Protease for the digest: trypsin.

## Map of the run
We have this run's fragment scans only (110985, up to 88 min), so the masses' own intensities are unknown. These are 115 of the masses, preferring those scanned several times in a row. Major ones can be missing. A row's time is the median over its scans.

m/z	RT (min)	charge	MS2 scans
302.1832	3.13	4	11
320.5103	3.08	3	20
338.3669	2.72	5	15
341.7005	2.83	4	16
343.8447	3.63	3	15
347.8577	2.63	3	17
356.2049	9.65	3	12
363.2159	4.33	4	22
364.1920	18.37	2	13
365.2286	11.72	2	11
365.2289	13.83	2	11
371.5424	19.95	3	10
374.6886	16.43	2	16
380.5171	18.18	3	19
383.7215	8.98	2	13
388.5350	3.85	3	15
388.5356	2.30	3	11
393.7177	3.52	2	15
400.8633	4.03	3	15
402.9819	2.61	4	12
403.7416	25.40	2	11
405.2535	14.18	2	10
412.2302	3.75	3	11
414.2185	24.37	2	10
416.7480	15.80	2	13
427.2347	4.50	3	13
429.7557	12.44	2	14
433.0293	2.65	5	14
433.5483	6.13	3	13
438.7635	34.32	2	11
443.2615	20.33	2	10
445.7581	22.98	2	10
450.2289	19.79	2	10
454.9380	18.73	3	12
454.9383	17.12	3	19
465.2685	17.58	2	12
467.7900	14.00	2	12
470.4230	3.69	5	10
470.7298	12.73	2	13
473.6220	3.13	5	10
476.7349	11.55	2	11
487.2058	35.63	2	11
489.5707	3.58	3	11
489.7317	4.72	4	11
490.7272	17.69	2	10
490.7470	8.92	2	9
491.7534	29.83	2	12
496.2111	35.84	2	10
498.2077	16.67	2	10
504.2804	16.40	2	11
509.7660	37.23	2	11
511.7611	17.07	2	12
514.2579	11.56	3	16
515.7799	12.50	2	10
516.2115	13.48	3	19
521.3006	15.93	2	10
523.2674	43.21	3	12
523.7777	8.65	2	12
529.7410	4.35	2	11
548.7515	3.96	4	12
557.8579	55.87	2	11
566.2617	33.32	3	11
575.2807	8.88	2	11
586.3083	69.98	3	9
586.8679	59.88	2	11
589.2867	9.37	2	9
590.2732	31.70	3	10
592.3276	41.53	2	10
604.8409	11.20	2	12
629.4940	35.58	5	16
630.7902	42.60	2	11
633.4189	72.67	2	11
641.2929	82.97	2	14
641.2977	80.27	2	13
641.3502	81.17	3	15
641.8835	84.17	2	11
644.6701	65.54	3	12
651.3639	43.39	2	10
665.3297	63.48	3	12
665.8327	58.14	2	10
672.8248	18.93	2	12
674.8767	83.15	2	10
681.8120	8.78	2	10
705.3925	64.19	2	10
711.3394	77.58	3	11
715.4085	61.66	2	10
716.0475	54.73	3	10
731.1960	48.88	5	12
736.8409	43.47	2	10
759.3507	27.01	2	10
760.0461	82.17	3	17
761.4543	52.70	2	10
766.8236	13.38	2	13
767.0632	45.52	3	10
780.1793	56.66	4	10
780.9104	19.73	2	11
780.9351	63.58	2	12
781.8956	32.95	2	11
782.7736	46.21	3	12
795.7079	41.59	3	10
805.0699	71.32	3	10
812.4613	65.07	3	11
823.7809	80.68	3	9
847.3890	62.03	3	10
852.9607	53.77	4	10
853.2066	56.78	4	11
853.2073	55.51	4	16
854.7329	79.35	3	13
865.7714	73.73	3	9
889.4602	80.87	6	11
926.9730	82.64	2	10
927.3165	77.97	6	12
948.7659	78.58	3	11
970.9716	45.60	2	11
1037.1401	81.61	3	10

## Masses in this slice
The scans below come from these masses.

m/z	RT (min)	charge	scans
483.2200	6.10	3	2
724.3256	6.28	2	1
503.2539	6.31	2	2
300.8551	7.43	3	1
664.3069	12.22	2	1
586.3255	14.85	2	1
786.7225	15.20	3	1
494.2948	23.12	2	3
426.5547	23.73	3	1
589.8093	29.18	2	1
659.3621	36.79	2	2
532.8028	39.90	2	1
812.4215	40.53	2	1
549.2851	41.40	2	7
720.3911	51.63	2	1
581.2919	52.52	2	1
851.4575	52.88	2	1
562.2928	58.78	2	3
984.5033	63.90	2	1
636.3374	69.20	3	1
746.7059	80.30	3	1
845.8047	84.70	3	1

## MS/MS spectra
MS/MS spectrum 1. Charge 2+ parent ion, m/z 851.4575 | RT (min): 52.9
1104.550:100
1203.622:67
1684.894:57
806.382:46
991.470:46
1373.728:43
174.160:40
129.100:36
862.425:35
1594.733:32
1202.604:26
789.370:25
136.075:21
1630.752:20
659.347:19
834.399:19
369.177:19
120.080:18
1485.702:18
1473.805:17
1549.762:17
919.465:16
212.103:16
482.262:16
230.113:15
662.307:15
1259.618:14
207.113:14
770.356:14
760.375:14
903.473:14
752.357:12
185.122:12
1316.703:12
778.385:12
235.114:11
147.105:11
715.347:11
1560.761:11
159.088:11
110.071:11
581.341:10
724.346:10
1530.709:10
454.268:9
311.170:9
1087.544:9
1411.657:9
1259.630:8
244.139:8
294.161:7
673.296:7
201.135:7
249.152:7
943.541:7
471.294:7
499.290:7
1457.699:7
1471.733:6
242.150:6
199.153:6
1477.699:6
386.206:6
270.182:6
Best candidate: QTVGLVLESLTEEQR [0.99]
Explained peaks: 212.103 [b(2)-H2O+], 230.113 [b(2)+], 270.182 [internal VGL], 311.170 [b(3)-H2O+], 369.177 [b(4)-NH3+], 386.206 [b(4)+], 471.294 [a(5)+], 482.262 [b(5)-NH3+], 499.290 [b(5)+], 662.307 [y(5)+], 862.425 [y(7)+], 991.470 [y(8)+], 1104.550 [y(9)+], 1203.622 [y(10)+], 1316.703 [y(11)+], 1373.728 [y(12)+]

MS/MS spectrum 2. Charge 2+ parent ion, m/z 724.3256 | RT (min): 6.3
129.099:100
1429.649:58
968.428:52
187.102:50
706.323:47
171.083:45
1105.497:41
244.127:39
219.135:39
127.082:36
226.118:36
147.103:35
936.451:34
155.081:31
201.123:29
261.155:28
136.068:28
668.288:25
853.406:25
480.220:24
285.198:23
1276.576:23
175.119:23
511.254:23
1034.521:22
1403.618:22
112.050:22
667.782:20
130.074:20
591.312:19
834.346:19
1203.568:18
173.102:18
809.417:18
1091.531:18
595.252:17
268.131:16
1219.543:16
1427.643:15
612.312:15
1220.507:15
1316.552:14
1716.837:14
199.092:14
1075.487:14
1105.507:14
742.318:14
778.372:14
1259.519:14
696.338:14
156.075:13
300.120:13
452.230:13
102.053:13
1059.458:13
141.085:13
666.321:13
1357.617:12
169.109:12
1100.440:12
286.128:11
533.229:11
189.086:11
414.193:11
Best candidate: LGGN(+0.98)HDFDTTQNK [0.85]
Explained peaks: 244.127 [y(2)-NH3+], 261.155 [y(2)+], 480.220 [b(5)+], 591.312 [y(5)+], 595.252 [b(6)+], 667.782 [y(12)++], 668.288 [y(12)++ 13C], 706.323 [y(6)+], 742.318 [b(7)+], 853.406 [y(7)+], 968.428 [y(8)+], 1059.458 [b(10)+], 1105.497 [y(9)+], 1220.507 [y(10)+], 1259.519 [y(11)-H2O+], 1316.552 [y(12)-H2O+]

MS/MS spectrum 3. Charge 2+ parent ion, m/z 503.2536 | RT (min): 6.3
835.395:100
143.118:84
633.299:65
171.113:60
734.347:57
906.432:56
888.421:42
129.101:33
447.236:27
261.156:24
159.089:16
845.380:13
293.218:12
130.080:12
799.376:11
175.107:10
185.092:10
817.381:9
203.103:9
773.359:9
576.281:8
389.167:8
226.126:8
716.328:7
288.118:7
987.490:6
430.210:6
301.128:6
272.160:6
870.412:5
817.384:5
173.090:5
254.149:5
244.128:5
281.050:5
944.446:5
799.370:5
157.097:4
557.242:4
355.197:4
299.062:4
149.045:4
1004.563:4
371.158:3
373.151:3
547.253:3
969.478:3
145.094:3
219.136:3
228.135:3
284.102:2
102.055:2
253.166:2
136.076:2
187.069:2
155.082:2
Best candidate: VATTGEWNK [0.99]
Explained peaks: 102.055 [immonium E], 129.101 [y(1)-H2O+], 143.118 [a(2)+], 155.082 [internal AT-H2O], 171.113 [b(2)+], 173.090 [internal AT], 175.107 [internal TT-CO], 185.092 [internal TT-H2O], 187.069 [internal GE], 203.103 [internal TT], 244.128 [y(2)-NH3+], 254.149 [b(3)-H2O+], 261.156 [y(2)+], 272.160 [b(3)+], 288.118 [internal TGE], 301.128 [internal WN], 355.197 [b(4)-H2O+], 373.151 [internal GEW], 389.167 [internal TTGE], 430.210 [y(3)-NH3+], 447.236 [y(3)+], 576.281 [y(4)+], 633.299 [y(5)+], 734.347 [y(6)+], 817.384 [y(7)-H2O+], 835.395 [y(7)+], 888.421 [y(8)-H2O+], 906.432 [y(8)+]

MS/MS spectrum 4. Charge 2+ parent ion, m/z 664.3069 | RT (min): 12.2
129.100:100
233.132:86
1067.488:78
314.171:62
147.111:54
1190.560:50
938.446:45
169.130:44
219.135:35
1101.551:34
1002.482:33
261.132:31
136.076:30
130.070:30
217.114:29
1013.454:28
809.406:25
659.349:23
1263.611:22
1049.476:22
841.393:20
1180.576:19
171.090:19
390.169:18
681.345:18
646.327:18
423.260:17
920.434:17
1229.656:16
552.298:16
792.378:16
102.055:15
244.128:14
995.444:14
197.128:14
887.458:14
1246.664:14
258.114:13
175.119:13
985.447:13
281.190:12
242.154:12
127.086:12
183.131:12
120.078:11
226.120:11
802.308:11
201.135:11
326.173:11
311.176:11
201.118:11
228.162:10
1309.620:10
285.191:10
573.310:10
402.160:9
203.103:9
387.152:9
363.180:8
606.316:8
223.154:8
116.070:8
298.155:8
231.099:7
Best candidate: M(+15.99)LEEQEEYIK [0.99]
Explained peaks: 102.055 [immonium E], 136.076 [immonium Y], 147.111 [y(1)+], 197.128 [b(2)-CH4SO+], 233.132 [a(2)+], 326.173 [b(3)-CH4SO+], 387.152 [internal EEQ], 390.169 [b(3)+], 423.260 [y(3)+], 552.298 [y(4)+], 681.345 [y(5)+], 792.378 [y(6)-NH3+], 809.406 [y(6)+], 920.434 [y(7)-H2O+], 938.446 [y(7)+], 1049.476 [y(8)-H2O+], 1067.488 [y(8)+], 1180.576 [y(9)+]

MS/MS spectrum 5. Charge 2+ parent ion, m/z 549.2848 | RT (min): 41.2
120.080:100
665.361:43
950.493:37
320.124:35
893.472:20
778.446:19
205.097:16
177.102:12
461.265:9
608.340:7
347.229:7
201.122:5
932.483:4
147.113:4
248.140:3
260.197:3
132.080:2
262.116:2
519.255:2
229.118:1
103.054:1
Best candidate: FGDLGFNSLK [0.99]
Explained peaks: 120.080 [immonium F], 147.113 [y(1)+], 177.102 [a(2)+], 201.122 [internal SL], 205.097 [b(2)+], 229.118 [internal DL], 260.197 [y(2)+], 262.116 [internal FN], 320.124 [b(3)+], 347.229 [y(3)+], 608.340 [y(5)+], 665.361 [y(6)+], 778.446 [y(7)+], 893.472 [y(8)+], 932.483 [y(9)-H2O+], 950.493 [y(9)+]

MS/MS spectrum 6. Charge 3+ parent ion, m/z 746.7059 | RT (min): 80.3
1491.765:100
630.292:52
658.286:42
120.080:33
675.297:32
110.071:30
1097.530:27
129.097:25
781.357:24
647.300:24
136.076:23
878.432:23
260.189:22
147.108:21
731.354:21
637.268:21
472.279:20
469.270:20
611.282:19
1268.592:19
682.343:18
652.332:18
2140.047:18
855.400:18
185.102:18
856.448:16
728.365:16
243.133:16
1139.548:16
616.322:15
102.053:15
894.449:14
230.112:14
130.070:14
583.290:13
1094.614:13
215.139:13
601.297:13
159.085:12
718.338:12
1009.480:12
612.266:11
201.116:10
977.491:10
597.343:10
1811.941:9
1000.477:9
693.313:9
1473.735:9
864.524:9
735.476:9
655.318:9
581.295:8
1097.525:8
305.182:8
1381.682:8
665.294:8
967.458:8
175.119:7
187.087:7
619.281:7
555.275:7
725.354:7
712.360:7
Best candidate: QMIQEIIIEEDLEAFEASK selected as M+2 [0.90]
Explained peaks: 102.053 [immonium E], 120.080 [immonium F], 305.182 [y(3)+], 581.295 [y(5)+], 630.292 [b(5)+], 652.332 [y(6)+], 725.354 [b(6)-H2O+], 781.357 [y(7)+], 856.448 [b(7)+], 894.449 [y(8)+], 1009.480 [y(9)+]

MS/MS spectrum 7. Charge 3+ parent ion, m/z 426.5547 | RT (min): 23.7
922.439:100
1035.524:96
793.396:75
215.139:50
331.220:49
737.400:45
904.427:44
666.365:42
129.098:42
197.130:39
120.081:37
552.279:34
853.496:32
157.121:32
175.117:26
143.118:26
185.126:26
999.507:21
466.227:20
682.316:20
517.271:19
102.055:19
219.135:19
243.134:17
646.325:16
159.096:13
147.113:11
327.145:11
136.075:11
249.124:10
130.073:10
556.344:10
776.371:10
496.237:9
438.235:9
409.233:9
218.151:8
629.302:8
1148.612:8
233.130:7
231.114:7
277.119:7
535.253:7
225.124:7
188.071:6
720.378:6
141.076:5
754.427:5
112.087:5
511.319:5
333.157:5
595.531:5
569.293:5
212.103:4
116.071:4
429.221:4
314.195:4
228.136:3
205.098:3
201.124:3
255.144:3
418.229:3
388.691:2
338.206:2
Best candidate: ELLEFEADRR [0.99]
Explained peaks: 102.055 [a(1)+], 112.087 [immonium R-NH3], 120.081 [immonium F], 175.117 [y(1)+], 215.139 [a(2)+], 225.124 [b(2)-H2O+], 243.134 [b(2)+], 249.124 [internal EF-CO], 277.119 [internal EF], 314.195 [y(2)-NH3+], 331.220 [y(2)+], 338.206 [b(3)-H2O+], 388.691 [y(6)-NH3++], 429.221 [y(3)-NH3+], 552.279 [b(9)++], 629.302 [y(5)-NH3+], 646.325 [y(5)+], 776.371 [y(6)-NH3+], 793.396 [y(6)+], 904.427 [y(7)-H2O+], 922.439 [y(7)+], 1035.524 [y(8)+], 1148.612 [y(9)+]

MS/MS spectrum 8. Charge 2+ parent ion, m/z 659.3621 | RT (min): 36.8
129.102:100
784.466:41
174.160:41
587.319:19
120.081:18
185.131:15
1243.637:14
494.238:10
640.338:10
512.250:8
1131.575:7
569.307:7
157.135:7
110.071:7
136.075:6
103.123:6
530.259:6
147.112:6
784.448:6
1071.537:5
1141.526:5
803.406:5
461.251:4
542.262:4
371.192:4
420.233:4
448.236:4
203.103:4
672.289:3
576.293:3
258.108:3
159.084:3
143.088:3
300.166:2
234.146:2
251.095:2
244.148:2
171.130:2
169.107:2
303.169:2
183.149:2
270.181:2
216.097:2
Best candidate: not identified

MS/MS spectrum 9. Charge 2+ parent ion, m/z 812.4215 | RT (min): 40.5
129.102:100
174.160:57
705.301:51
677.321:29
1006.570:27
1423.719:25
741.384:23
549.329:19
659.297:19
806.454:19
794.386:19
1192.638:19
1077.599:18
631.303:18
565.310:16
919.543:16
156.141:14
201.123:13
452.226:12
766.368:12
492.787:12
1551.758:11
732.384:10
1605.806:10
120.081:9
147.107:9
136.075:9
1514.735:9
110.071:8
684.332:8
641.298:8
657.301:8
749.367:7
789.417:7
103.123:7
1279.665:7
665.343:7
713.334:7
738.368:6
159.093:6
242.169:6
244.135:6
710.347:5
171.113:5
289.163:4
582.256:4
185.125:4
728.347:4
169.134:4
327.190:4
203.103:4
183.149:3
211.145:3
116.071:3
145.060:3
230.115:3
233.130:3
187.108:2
Best candidate: SISGSDASLQILYNR [0.99]
Explained peaks: 136.075 [immonium Y], 201.123 [b(2)+], 289.163 [y(2)+], 452.226 [y(3)+], 565.310 [y(4)+], 705.301 [b(8)+], 806.454 [y(6)+], 919.543 [y(7)+], 1006.570 [y(8)+], 1077.599 [y(9)+], 1192.638 [y(10)+], 1279.665 [y(11)+], 1423.719 [y(13)+]

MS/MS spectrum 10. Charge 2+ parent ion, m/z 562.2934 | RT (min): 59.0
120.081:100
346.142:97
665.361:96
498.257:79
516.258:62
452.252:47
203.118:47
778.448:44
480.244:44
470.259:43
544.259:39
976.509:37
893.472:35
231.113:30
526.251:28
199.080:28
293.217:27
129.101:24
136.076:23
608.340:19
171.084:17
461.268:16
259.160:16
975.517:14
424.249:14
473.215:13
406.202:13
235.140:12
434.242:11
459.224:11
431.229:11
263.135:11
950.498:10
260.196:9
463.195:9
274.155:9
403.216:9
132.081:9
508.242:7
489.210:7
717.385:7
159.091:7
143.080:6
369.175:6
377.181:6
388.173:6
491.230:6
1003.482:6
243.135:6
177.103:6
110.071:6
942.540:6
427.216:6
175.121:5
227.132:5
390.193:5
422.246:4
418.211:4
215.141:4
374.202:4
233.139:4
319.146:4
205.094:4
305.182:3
Compared with scan 5, this peptide measures about 26.02 Da heavier. Shared peaks include scan 5's y(2)+, y(5)+, y(6)+, y(7)+, y(8)+ and y(9)+. Moved by the same mass: that scan's b(2)+ to 231.113, b(3)+ to 346.142.
Best candidate: (+26.02)-FGDLGFNSLK [0.70]
Explained peaks: 120.081 [immonium F], 129.101 [y(1)-H2O+], 203.118 [a(2)+], 231.113 [b(2)+], 260.196 [y(2)+], 346.142 [b(3)+], 431.229 [a(4)+], 459.224 [b(4)+], 461.268 [y(4)+], 608.340 [y(5)+], 665.361 [y(6)+], 778.448 [y(7)+], 893.472 [y(8)+], 950.498 [y(9)+]

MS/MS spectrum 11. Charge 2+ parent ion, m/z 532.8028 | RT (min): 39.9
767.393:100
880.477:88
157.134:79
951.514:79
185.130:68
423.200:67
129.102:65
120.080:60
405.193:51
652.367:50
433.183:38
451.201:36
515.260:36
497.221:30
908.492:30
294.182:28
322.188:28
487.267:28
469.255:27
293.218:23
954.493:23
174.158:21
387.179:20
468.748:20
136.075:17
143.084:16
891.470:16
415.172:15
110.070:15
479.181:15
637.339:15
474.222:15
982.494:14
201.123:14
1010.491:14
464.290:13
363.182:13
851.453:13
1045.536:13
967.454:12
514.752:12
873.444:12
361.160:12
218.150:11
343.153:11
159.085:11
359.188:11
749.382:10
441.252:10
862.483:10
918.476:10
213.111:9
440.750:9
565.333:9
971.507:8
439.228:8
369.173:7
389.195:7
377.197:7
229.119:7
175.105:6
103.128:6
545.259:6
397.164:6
Best candidate: IAIDSTGIFK [0.99]
Explained peaks: 120.080 [immonium F], 129.102 [y(1)-H2O+], 157.134 [a(2)+], 185.130 [b(2)+], 294.182 [y(2)+], 464.290 [y(4)+], 565.333 [y(5)+], 652.367 [y(6)+], 749.382 [y(7)-H2O+], 767.393 [y(7)+], 880.477 [y(8)+], 951.514 [y(9)+]

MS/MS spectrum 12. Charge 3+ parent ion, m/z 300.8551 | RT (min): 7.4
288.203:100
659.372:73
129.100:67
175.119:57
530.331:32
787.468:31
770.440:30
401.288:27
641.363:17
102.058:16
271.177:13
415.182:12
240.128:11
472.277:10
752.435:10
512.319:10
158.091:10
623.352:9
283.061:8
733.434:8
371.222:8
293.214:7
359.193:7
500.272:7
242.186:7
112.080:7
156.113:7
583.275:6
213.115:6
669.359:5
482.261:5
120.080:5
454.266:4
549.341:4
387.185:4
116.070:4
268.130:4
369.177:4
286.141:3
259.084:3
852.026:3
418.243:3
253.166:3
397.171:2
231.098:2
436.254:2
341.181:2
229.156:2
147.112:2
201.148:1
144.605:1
Best candidate: LKEELLR [0.90]
Explained peaks: 144.605 [y(2)++], 158.091 [y(1)-NH3+], 175.119 [y(1)+], 201.148 [y(3)++], 242.186 [b(2)+], 271.177 [y(2)-NH3+], 288.203 [y(2)+], 369.177 [internal KEE-H2O], 387.185 [internal KEE], 401.288 [y(3)+], 472.277 [a(4)+], 482.261 [b(4)-H2O+], 500.272 [b(4)+], 512.319 [y(4)-H2O+], 530.331 [y(4)+], 641.363 [y(5)-H2O+], 659.372 [y(5)+], 770.440 [y(6)-NH3+], 787.468 [y(6)+]

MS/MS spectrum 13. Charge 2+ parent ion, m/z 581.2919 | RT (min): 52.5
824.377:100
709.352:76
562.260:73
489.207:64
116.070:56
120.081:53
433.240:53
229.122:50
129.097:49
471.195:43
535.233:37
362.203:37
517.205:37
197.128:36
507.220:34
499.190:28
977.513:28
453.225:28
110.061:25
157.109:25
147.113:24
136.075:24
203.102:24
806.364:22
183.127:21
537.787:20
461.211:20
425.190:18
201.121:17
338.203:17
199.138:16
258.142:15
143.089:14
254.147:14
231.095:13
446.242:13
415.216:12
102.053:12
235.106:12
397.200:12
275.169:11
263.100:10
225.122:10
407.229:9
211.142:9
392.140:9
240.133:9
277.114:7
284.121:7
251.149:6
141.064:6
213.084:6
Best candidate: (-17.03)-QILDFEASQK [0.99]
Explained peaks: 120.081 [immonium F], 147.113 [y(1)+], 197.128 [a(2)+], 225.122 [b(2)+], 258.142 [y(2)-NH3+], 275.169 [y(2)+], 338.203 [b(3)+], 362.203 [y(3)+], 433.240 [y(4)+], 709.352 [y(6)+], 806.364 [y(7)-H2O+], 824.377 [y(7)+]

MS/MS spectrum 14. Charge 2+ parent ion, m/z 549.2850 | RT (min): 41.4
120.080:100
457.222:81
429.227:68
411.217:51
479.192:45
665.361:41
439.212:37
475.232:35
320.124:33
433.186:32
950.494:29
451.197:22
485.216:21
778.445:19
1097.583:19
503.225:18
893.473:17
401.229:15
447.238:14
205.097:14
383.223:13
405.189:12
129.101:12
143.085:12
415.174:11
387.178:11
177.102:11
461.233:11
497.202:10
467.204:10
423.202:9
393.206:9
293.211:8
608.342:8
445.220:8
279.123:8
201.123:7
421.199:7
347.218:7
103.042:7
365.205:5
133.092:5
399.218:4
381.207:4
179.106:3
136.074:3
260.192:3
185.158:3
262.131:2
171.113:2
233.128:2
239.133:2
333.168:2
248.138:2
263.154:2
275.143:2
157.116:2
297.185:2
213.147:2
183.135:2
Same precursor as scan 5 and at about the same time. Shared peaks include that scan's b(2)+, b(3)+, y(5)+, y(6)+, y(7)+, y(8)+ and y(9)+.
Best candidate: FGDLGFNSLK [0.99]
Explained peaks: 120.080 [immonium F], 129.101 [y(1)-H2O+], 177.102 [a(2)+], 205.097 [b(2)+], 320.124 [b(3)+], 447.238 [y(8)++], 608.342 [y(5)+], 665.361 [y(6)+], 778.445 [y(7)+], 893.473 [y(8)+], 950.494 [y(9)+]

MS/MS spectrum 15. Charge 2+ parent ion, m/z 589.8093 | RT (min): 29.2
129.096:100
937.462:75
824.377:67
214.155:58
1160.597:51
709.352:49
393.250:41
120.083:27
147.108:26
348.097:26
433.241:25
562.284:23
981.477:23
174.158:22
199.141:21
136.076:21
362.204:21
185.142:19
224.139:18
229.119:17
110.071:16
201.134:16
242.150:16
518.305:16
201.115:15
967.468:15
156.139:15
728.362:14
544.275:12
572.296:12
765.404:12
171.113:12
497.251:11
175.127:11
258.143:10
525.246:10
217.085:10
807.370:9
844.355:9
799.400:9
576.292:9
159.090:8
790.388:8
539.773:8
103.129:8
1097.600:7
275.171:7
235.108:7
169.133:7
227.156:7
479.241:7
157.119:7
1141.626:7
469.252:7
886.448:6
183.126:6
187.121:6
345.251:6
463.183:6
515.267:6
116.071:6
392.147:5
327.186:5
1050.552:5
Compared with scan 13, the neutral mass is about 17.03 Da heavier. Recurring here: scan 13's y(2)+, y(3)+, y(4)+, y(6)+ and y(7)+. Moved by the same mass: scan 13's b(2)+ to 242.150.
Best candidate: QILDFEASQK [0.90]
Explained peaks: 120.083 [immonium F], 214.155 [a(2)+], 224.139 [b(2)-H2O+], 242.150 [b(2)+], 258.143 [y(2)-NH3+], 275.171 [y(2)+], 362.204 [y(3)+], 392.147 [internal DFE], 433.241 [y(4)+], 463.183 [internal DFEA], 544.275 [y(5)-H2O+], 562.284 [y(5)+], 709.352 [y(6)+], 728.362 [b(6)-H2O+], 799.400 [b(7)-H2O+], 824.377 [y(7)+], 937.462 [y(8)+], 1050.552 [y(9)+]

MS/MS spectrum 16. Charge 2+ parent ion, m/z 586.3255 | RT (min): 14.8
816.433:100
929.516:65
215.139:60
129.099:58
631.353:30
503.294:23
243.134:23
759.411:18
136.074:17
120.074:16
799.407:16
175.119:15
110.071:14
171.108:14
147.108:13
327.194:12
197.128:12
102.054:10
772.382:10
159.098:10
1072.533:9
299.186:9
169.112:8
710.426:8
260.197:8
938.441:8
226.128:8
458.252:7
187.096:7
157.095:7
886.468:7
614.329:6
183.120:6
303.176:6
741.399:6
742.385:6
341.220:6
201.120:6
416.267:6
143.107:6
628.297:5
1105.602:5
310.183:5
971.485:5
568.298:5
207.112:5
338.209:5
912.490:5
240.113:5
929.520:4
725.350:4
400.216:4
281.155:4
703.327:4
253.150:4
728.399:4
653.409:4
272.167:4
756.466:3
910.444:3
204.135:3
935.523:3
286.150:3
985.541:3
Best candidate: EILGQQSLQR [0.99]
Explained peaks: 102.054 [a(1)+], 175.119 [y(1)+], 215.139 [a(2)+], 243.134 [b(2)+], 286.150 [y(2)-NH3+], 303.176 [y(2)+], 338.209 [b(3)-H2O+], 503.294 [y(4)+], 614.329 [y(5)-NH3+], 631.353 [y(5)+], 741.399 [y(6)-H2O+], 742.385 [y(6)-NH3+], 759.411 [y(6)+], 799.407 [y(7)-NH3+], 816.433 [y(7)+], 912.490 [y(8)-NH3+], 929.516 [y(8)+]

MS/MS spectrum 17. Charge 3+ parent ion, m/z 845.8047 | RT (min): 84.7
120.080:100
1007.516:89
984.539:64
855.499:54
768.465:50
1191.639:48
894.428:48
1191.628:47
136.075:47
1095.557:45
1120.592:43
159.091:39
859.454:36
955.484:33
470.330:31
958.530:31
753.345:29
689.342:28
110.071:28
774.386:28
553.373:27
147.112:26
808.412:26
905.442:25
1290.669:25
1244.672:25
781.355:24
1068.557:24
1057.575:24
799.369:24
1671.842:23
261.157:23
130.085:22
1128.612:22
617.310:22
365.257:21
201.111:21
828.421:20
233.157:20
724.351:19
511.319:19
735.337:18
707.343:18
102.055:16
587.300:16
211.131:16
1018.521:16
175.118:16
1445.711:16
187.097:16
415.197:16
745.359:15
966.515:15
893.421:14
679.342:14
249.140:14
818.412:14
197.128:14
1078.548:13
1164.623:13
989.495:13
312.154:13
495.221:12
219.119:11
Best candidate: EILHSGEQILAVFLESPSNPLLK selected as M+1 [0.90]
Explained peaks: 102.055 [a(1)+], 110.071 [immonium H], 120.080 [immonium F], 130.085 [y(1)-NH3+], 147.112 [y(1)+], 470.330 [y(4)+], 768.465 [y(7)+], 855.499 [y(8)+], 894.428 [b(8)+], 966.515 [y(9)-H2O+], 984.539 [y(9)+], 989.495 [b(9)-H2O+], 1007.516 [b(9)+], 1120.592 [b(10)+], 1191.639 [b(11)+], 1244.672 [y(11)+]

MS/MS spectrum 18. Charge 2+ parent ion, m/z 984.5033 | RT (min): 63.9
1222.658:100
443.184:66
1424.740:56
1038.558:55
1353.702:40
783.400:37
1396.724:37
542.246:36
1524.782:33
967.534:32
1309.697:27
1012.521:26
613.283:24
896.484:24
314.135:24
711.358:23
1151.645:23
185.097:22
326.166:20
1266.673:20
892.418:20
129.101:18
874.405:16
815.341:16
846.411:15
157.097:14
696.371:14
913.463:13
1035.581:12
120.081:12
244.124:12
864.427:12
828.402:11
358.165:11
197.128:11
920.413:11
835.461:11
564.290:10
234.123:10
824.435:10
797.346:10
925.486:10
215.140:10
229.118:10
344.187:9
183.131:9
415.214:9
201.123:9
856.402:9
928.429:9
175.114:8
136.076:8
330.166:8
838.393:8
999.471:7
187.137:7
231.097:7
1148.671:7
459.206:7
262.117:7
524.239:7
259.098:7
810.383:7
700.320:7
Best candidate: ITEVESSPISTIFGGQFR [0.99]
Explained peaks: 120.081 [immonium F], 197.128 [b(2)-H2O+], 215.140 [b(2)+], 262.117 [internal FGG], 326.166 [b(3)-H2O+], 330.166 [internal TEV], 344.187 [b(3)+], 459.206 [internal TEVE], 564.290 [y(5)+], 711.358 [y(6)+], 824.435 [y(7)+], 925.486 [y(8)+], 1012.521 [y(9)+], 1222.658 [y(11)+], 1309.697 [y(12)+], 1396.724 [y(13)+]

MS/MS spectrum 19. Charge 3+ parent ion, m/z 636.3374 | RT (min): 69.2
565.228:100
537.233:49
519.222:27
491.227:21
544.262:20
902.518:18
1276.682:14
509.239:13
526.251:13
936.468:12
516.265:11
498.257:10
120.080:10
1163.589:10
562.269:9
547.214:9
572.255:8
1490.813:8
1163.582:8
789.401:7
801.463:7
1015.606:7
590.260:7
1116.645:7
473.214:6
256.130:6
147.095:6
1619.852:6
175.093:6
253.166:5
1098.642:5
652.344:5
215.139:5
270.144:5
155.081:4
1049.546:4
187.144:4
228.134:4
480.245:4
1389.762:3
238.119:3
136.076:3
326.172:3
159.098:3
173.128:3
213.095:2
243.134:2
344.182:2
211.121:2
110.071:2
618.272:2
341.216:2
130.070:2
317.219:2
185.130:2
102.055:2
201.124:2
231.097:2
Best candidate: SSIETIINIFHQYSVR [0.99]
Explained peaks: 102.055 [immonium E], 110.071 [immonium H], 120.080 [immonium F], 136.076 [immonium Y], 270.144 [b(3)-H2O+], 652.344 [y(5)+], 789.401 [y(6)+], 936.468 [y(7)+], 1049.546 [y(8)+], 1163.589 [y(9)+], 1276.682 [y(10)+], 1389.762 [y(11)+], 1490.813 [y(12)+], 1619.852 [y(13)+]

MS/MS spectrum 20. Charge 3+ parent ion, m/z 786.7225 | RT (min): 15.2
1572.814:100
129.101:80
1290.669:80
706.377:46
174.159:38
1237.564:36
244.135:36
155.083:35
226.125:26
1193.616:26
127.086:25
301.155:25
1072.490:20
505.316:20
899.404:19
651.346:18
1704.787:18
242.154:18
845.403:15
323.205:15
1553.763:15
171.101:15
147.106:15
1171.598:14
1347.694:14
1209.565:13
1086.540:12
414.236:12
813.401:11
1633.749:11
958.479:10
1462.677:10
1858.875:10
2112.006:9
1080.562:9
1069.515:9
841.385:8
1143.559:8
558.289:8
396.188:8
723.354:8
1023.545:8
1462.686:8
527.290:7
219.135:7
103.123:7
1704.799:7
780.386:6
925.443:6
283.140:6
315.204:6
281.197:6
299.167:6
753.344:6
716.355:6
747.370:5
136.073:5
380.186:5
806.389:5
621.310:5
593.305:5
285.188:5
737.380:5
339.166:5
Best candidate: KVFHPSDNM(+15.99)VVQIENADTPAK selected as M+2 [0.85]
Explained peaks: 129.101 [y(1)-H2O+], 315.204 [y(3)+], 593.305 [y(11)++], 716.355 [y(7)+], 747.370 [b(13)-H2O++], 780.386 [precursor-NH3+++], 845.403 [y(8)+], 925.443 [b(8)+], 958.479 [y(9)+], 1069.515 [y(10)-NH3+], 1072.490 [b(9)+], 1086.540 [y(10)+], 2112.006 [y(19)-NH3+]

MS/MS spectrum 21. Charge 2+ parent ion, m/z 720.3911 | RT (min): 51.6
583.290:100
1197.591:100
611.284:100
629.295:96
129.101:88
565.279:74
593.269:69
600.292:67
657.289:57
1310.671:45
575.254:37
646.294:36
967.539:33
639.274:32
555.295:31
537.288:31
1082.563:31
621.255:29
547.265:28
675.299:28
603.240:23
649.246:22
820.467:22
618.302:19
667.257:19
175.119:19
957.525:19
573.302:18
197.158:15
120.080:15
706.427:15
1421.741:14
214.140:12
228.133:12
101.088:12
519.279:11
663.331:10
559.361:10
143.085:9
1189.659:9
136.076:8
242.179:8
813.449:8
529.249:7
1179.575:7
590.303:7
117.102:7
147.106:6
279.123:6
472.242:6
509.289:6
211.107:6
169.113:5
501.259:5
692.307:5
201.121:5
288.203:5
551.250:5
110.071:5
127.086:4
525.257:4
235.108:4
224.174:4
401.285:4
Best candidate: KIDDFNFGTLLR selected as M+1 [0.99]
Explained peaks: 120.080 [immonium F], 175.119 [y(1)+], 224.174 [b(2)-H2O+], 288.203 [y(2)+], 401.285 [y(3)+], 472.242 [b(4)+], 559.361 [y(5)+], 590.303 [y(10)-H2O++], 706.427 [y(6)+], 820.467 [y(7)+], 967.539 [y(8)+], 1082.563 [y(9)+], 1179.575 [y(10)-H2O+], 1197.591 [y(10)+], 1310.671 [y(11)+]

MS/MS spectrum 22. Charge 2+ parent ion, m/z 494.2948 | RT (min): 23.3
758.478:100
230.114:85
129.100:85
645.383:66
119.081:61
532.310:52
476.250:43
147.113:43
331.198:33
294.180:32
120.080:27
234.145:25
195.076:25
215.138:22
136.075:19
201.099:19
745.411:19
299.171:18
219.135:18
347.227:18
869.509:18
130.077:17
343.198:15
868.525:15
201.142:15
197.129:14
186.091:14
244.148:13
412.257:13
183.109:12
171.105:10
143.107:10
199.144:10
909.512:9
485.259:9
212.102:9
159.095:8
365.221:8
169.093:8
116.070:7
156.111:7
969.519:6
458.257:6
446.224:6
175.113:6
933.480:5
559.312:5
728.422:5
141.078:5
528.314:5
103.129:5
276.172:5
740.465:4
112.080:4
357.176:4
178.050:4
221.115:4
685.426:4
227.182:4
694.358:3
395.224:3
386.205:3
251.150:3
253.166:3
Best candidate: TQLLGQLSK [0.99]
Explained peaks: 147.113 [y(1)+], 212.102 [b(2)-H2O+], 230.114 [b(2)+], 234.145 [y(2)+], 299.171 [internal LGQ], 343.198 [b(3)+], 347.227 [y(3)+], 386.205 [internal GQLS], 412.257 [internal QLLG], 458.257 [y(4)-NH3+], 532.310 [y(5)+], 740.465 [y(7)-H2O+], 758.478 [y(7)+], 868.525 [y(8)-H2O+], 869.509 [y(8)-NH3+]

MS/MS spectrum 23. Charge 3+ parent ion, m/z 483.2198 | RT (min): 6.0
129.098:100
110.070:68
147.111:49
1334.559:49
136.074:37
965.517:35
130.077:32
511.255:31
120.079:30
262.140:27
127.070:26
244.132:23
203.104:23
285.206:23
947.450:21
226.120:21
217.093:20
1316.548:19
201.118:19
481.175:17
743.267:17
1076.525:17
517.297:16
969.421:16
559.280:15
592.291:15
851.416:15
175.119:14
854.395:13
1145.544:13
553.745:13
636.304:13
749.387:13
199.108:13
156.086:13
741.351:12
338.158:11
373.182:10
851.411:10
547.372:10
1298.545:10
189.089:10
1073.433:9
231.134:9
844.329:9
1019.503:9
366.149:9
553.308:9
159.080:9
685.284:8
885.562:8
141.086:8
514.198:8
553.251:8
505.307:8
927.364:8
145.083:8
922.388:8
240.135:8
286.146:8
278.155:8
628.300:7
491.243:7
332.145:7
Best candidate: LGGNHDFDTTQN(+0.98)K [0.98]
Explained peaks: 110.070 [immonium H], 120.079 [immonium F], 147.111 [y(1)+], 262.140 [y(2)+], 366.149 [internal GGNH], 491.243 [y(4)+], 553.745 [y(9)++], 592.291 [y(5)+], 854.395 [y(7)+], 969.421 [y(8)+], 1316.548 [y(12)-H2O+], 1334.559 [y(12)+]

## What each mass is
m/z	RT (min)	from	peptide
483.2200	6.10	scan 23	LGGNHDFDTTQN(+0.98)K
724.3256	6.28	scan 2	LGGN(+0.98)HDFDTTQNK
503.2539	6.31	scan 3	VATTGEWNK
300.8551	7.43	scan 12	LKEELLR
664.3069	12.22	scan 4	M(+15.99)LEEQEEYIK
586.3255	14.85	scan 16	EILGQQSLQR
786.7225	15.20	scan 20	KVFHPSDNM(+15.99)VVQIENADTPAK selected as M+2
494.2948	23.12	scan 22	TQLLGQLSK
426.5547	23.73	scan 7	ELLEFEADRR
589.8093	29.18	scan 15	QILDFEASQK
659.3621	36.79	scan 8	no label
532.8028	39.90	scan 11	IAIDSTGIFK
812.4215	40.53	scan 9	SISGSDASLQILYNR
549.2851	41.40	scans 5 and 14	FGDLGFNSLK
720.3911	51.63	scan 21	KIDDFNFGTLLR selected as M+1
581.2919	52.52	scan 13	(-17.03)-QILDFEASQK
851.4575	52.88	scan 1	QTVGLVLESLTEEQR
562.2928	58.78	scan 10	(+26.02)-FGDLGFNSLK (uncertain)
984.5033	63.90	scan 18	ITEVESSPISTIFGGQFR
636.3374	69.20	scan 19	SSIETIINIFHQYSVR
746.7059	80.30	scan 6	QMIQEIIIEEDLEAFEASK selected as M+2
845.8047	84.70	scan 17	EILHSGEQILAVFLESPSNPLLK selected as M+1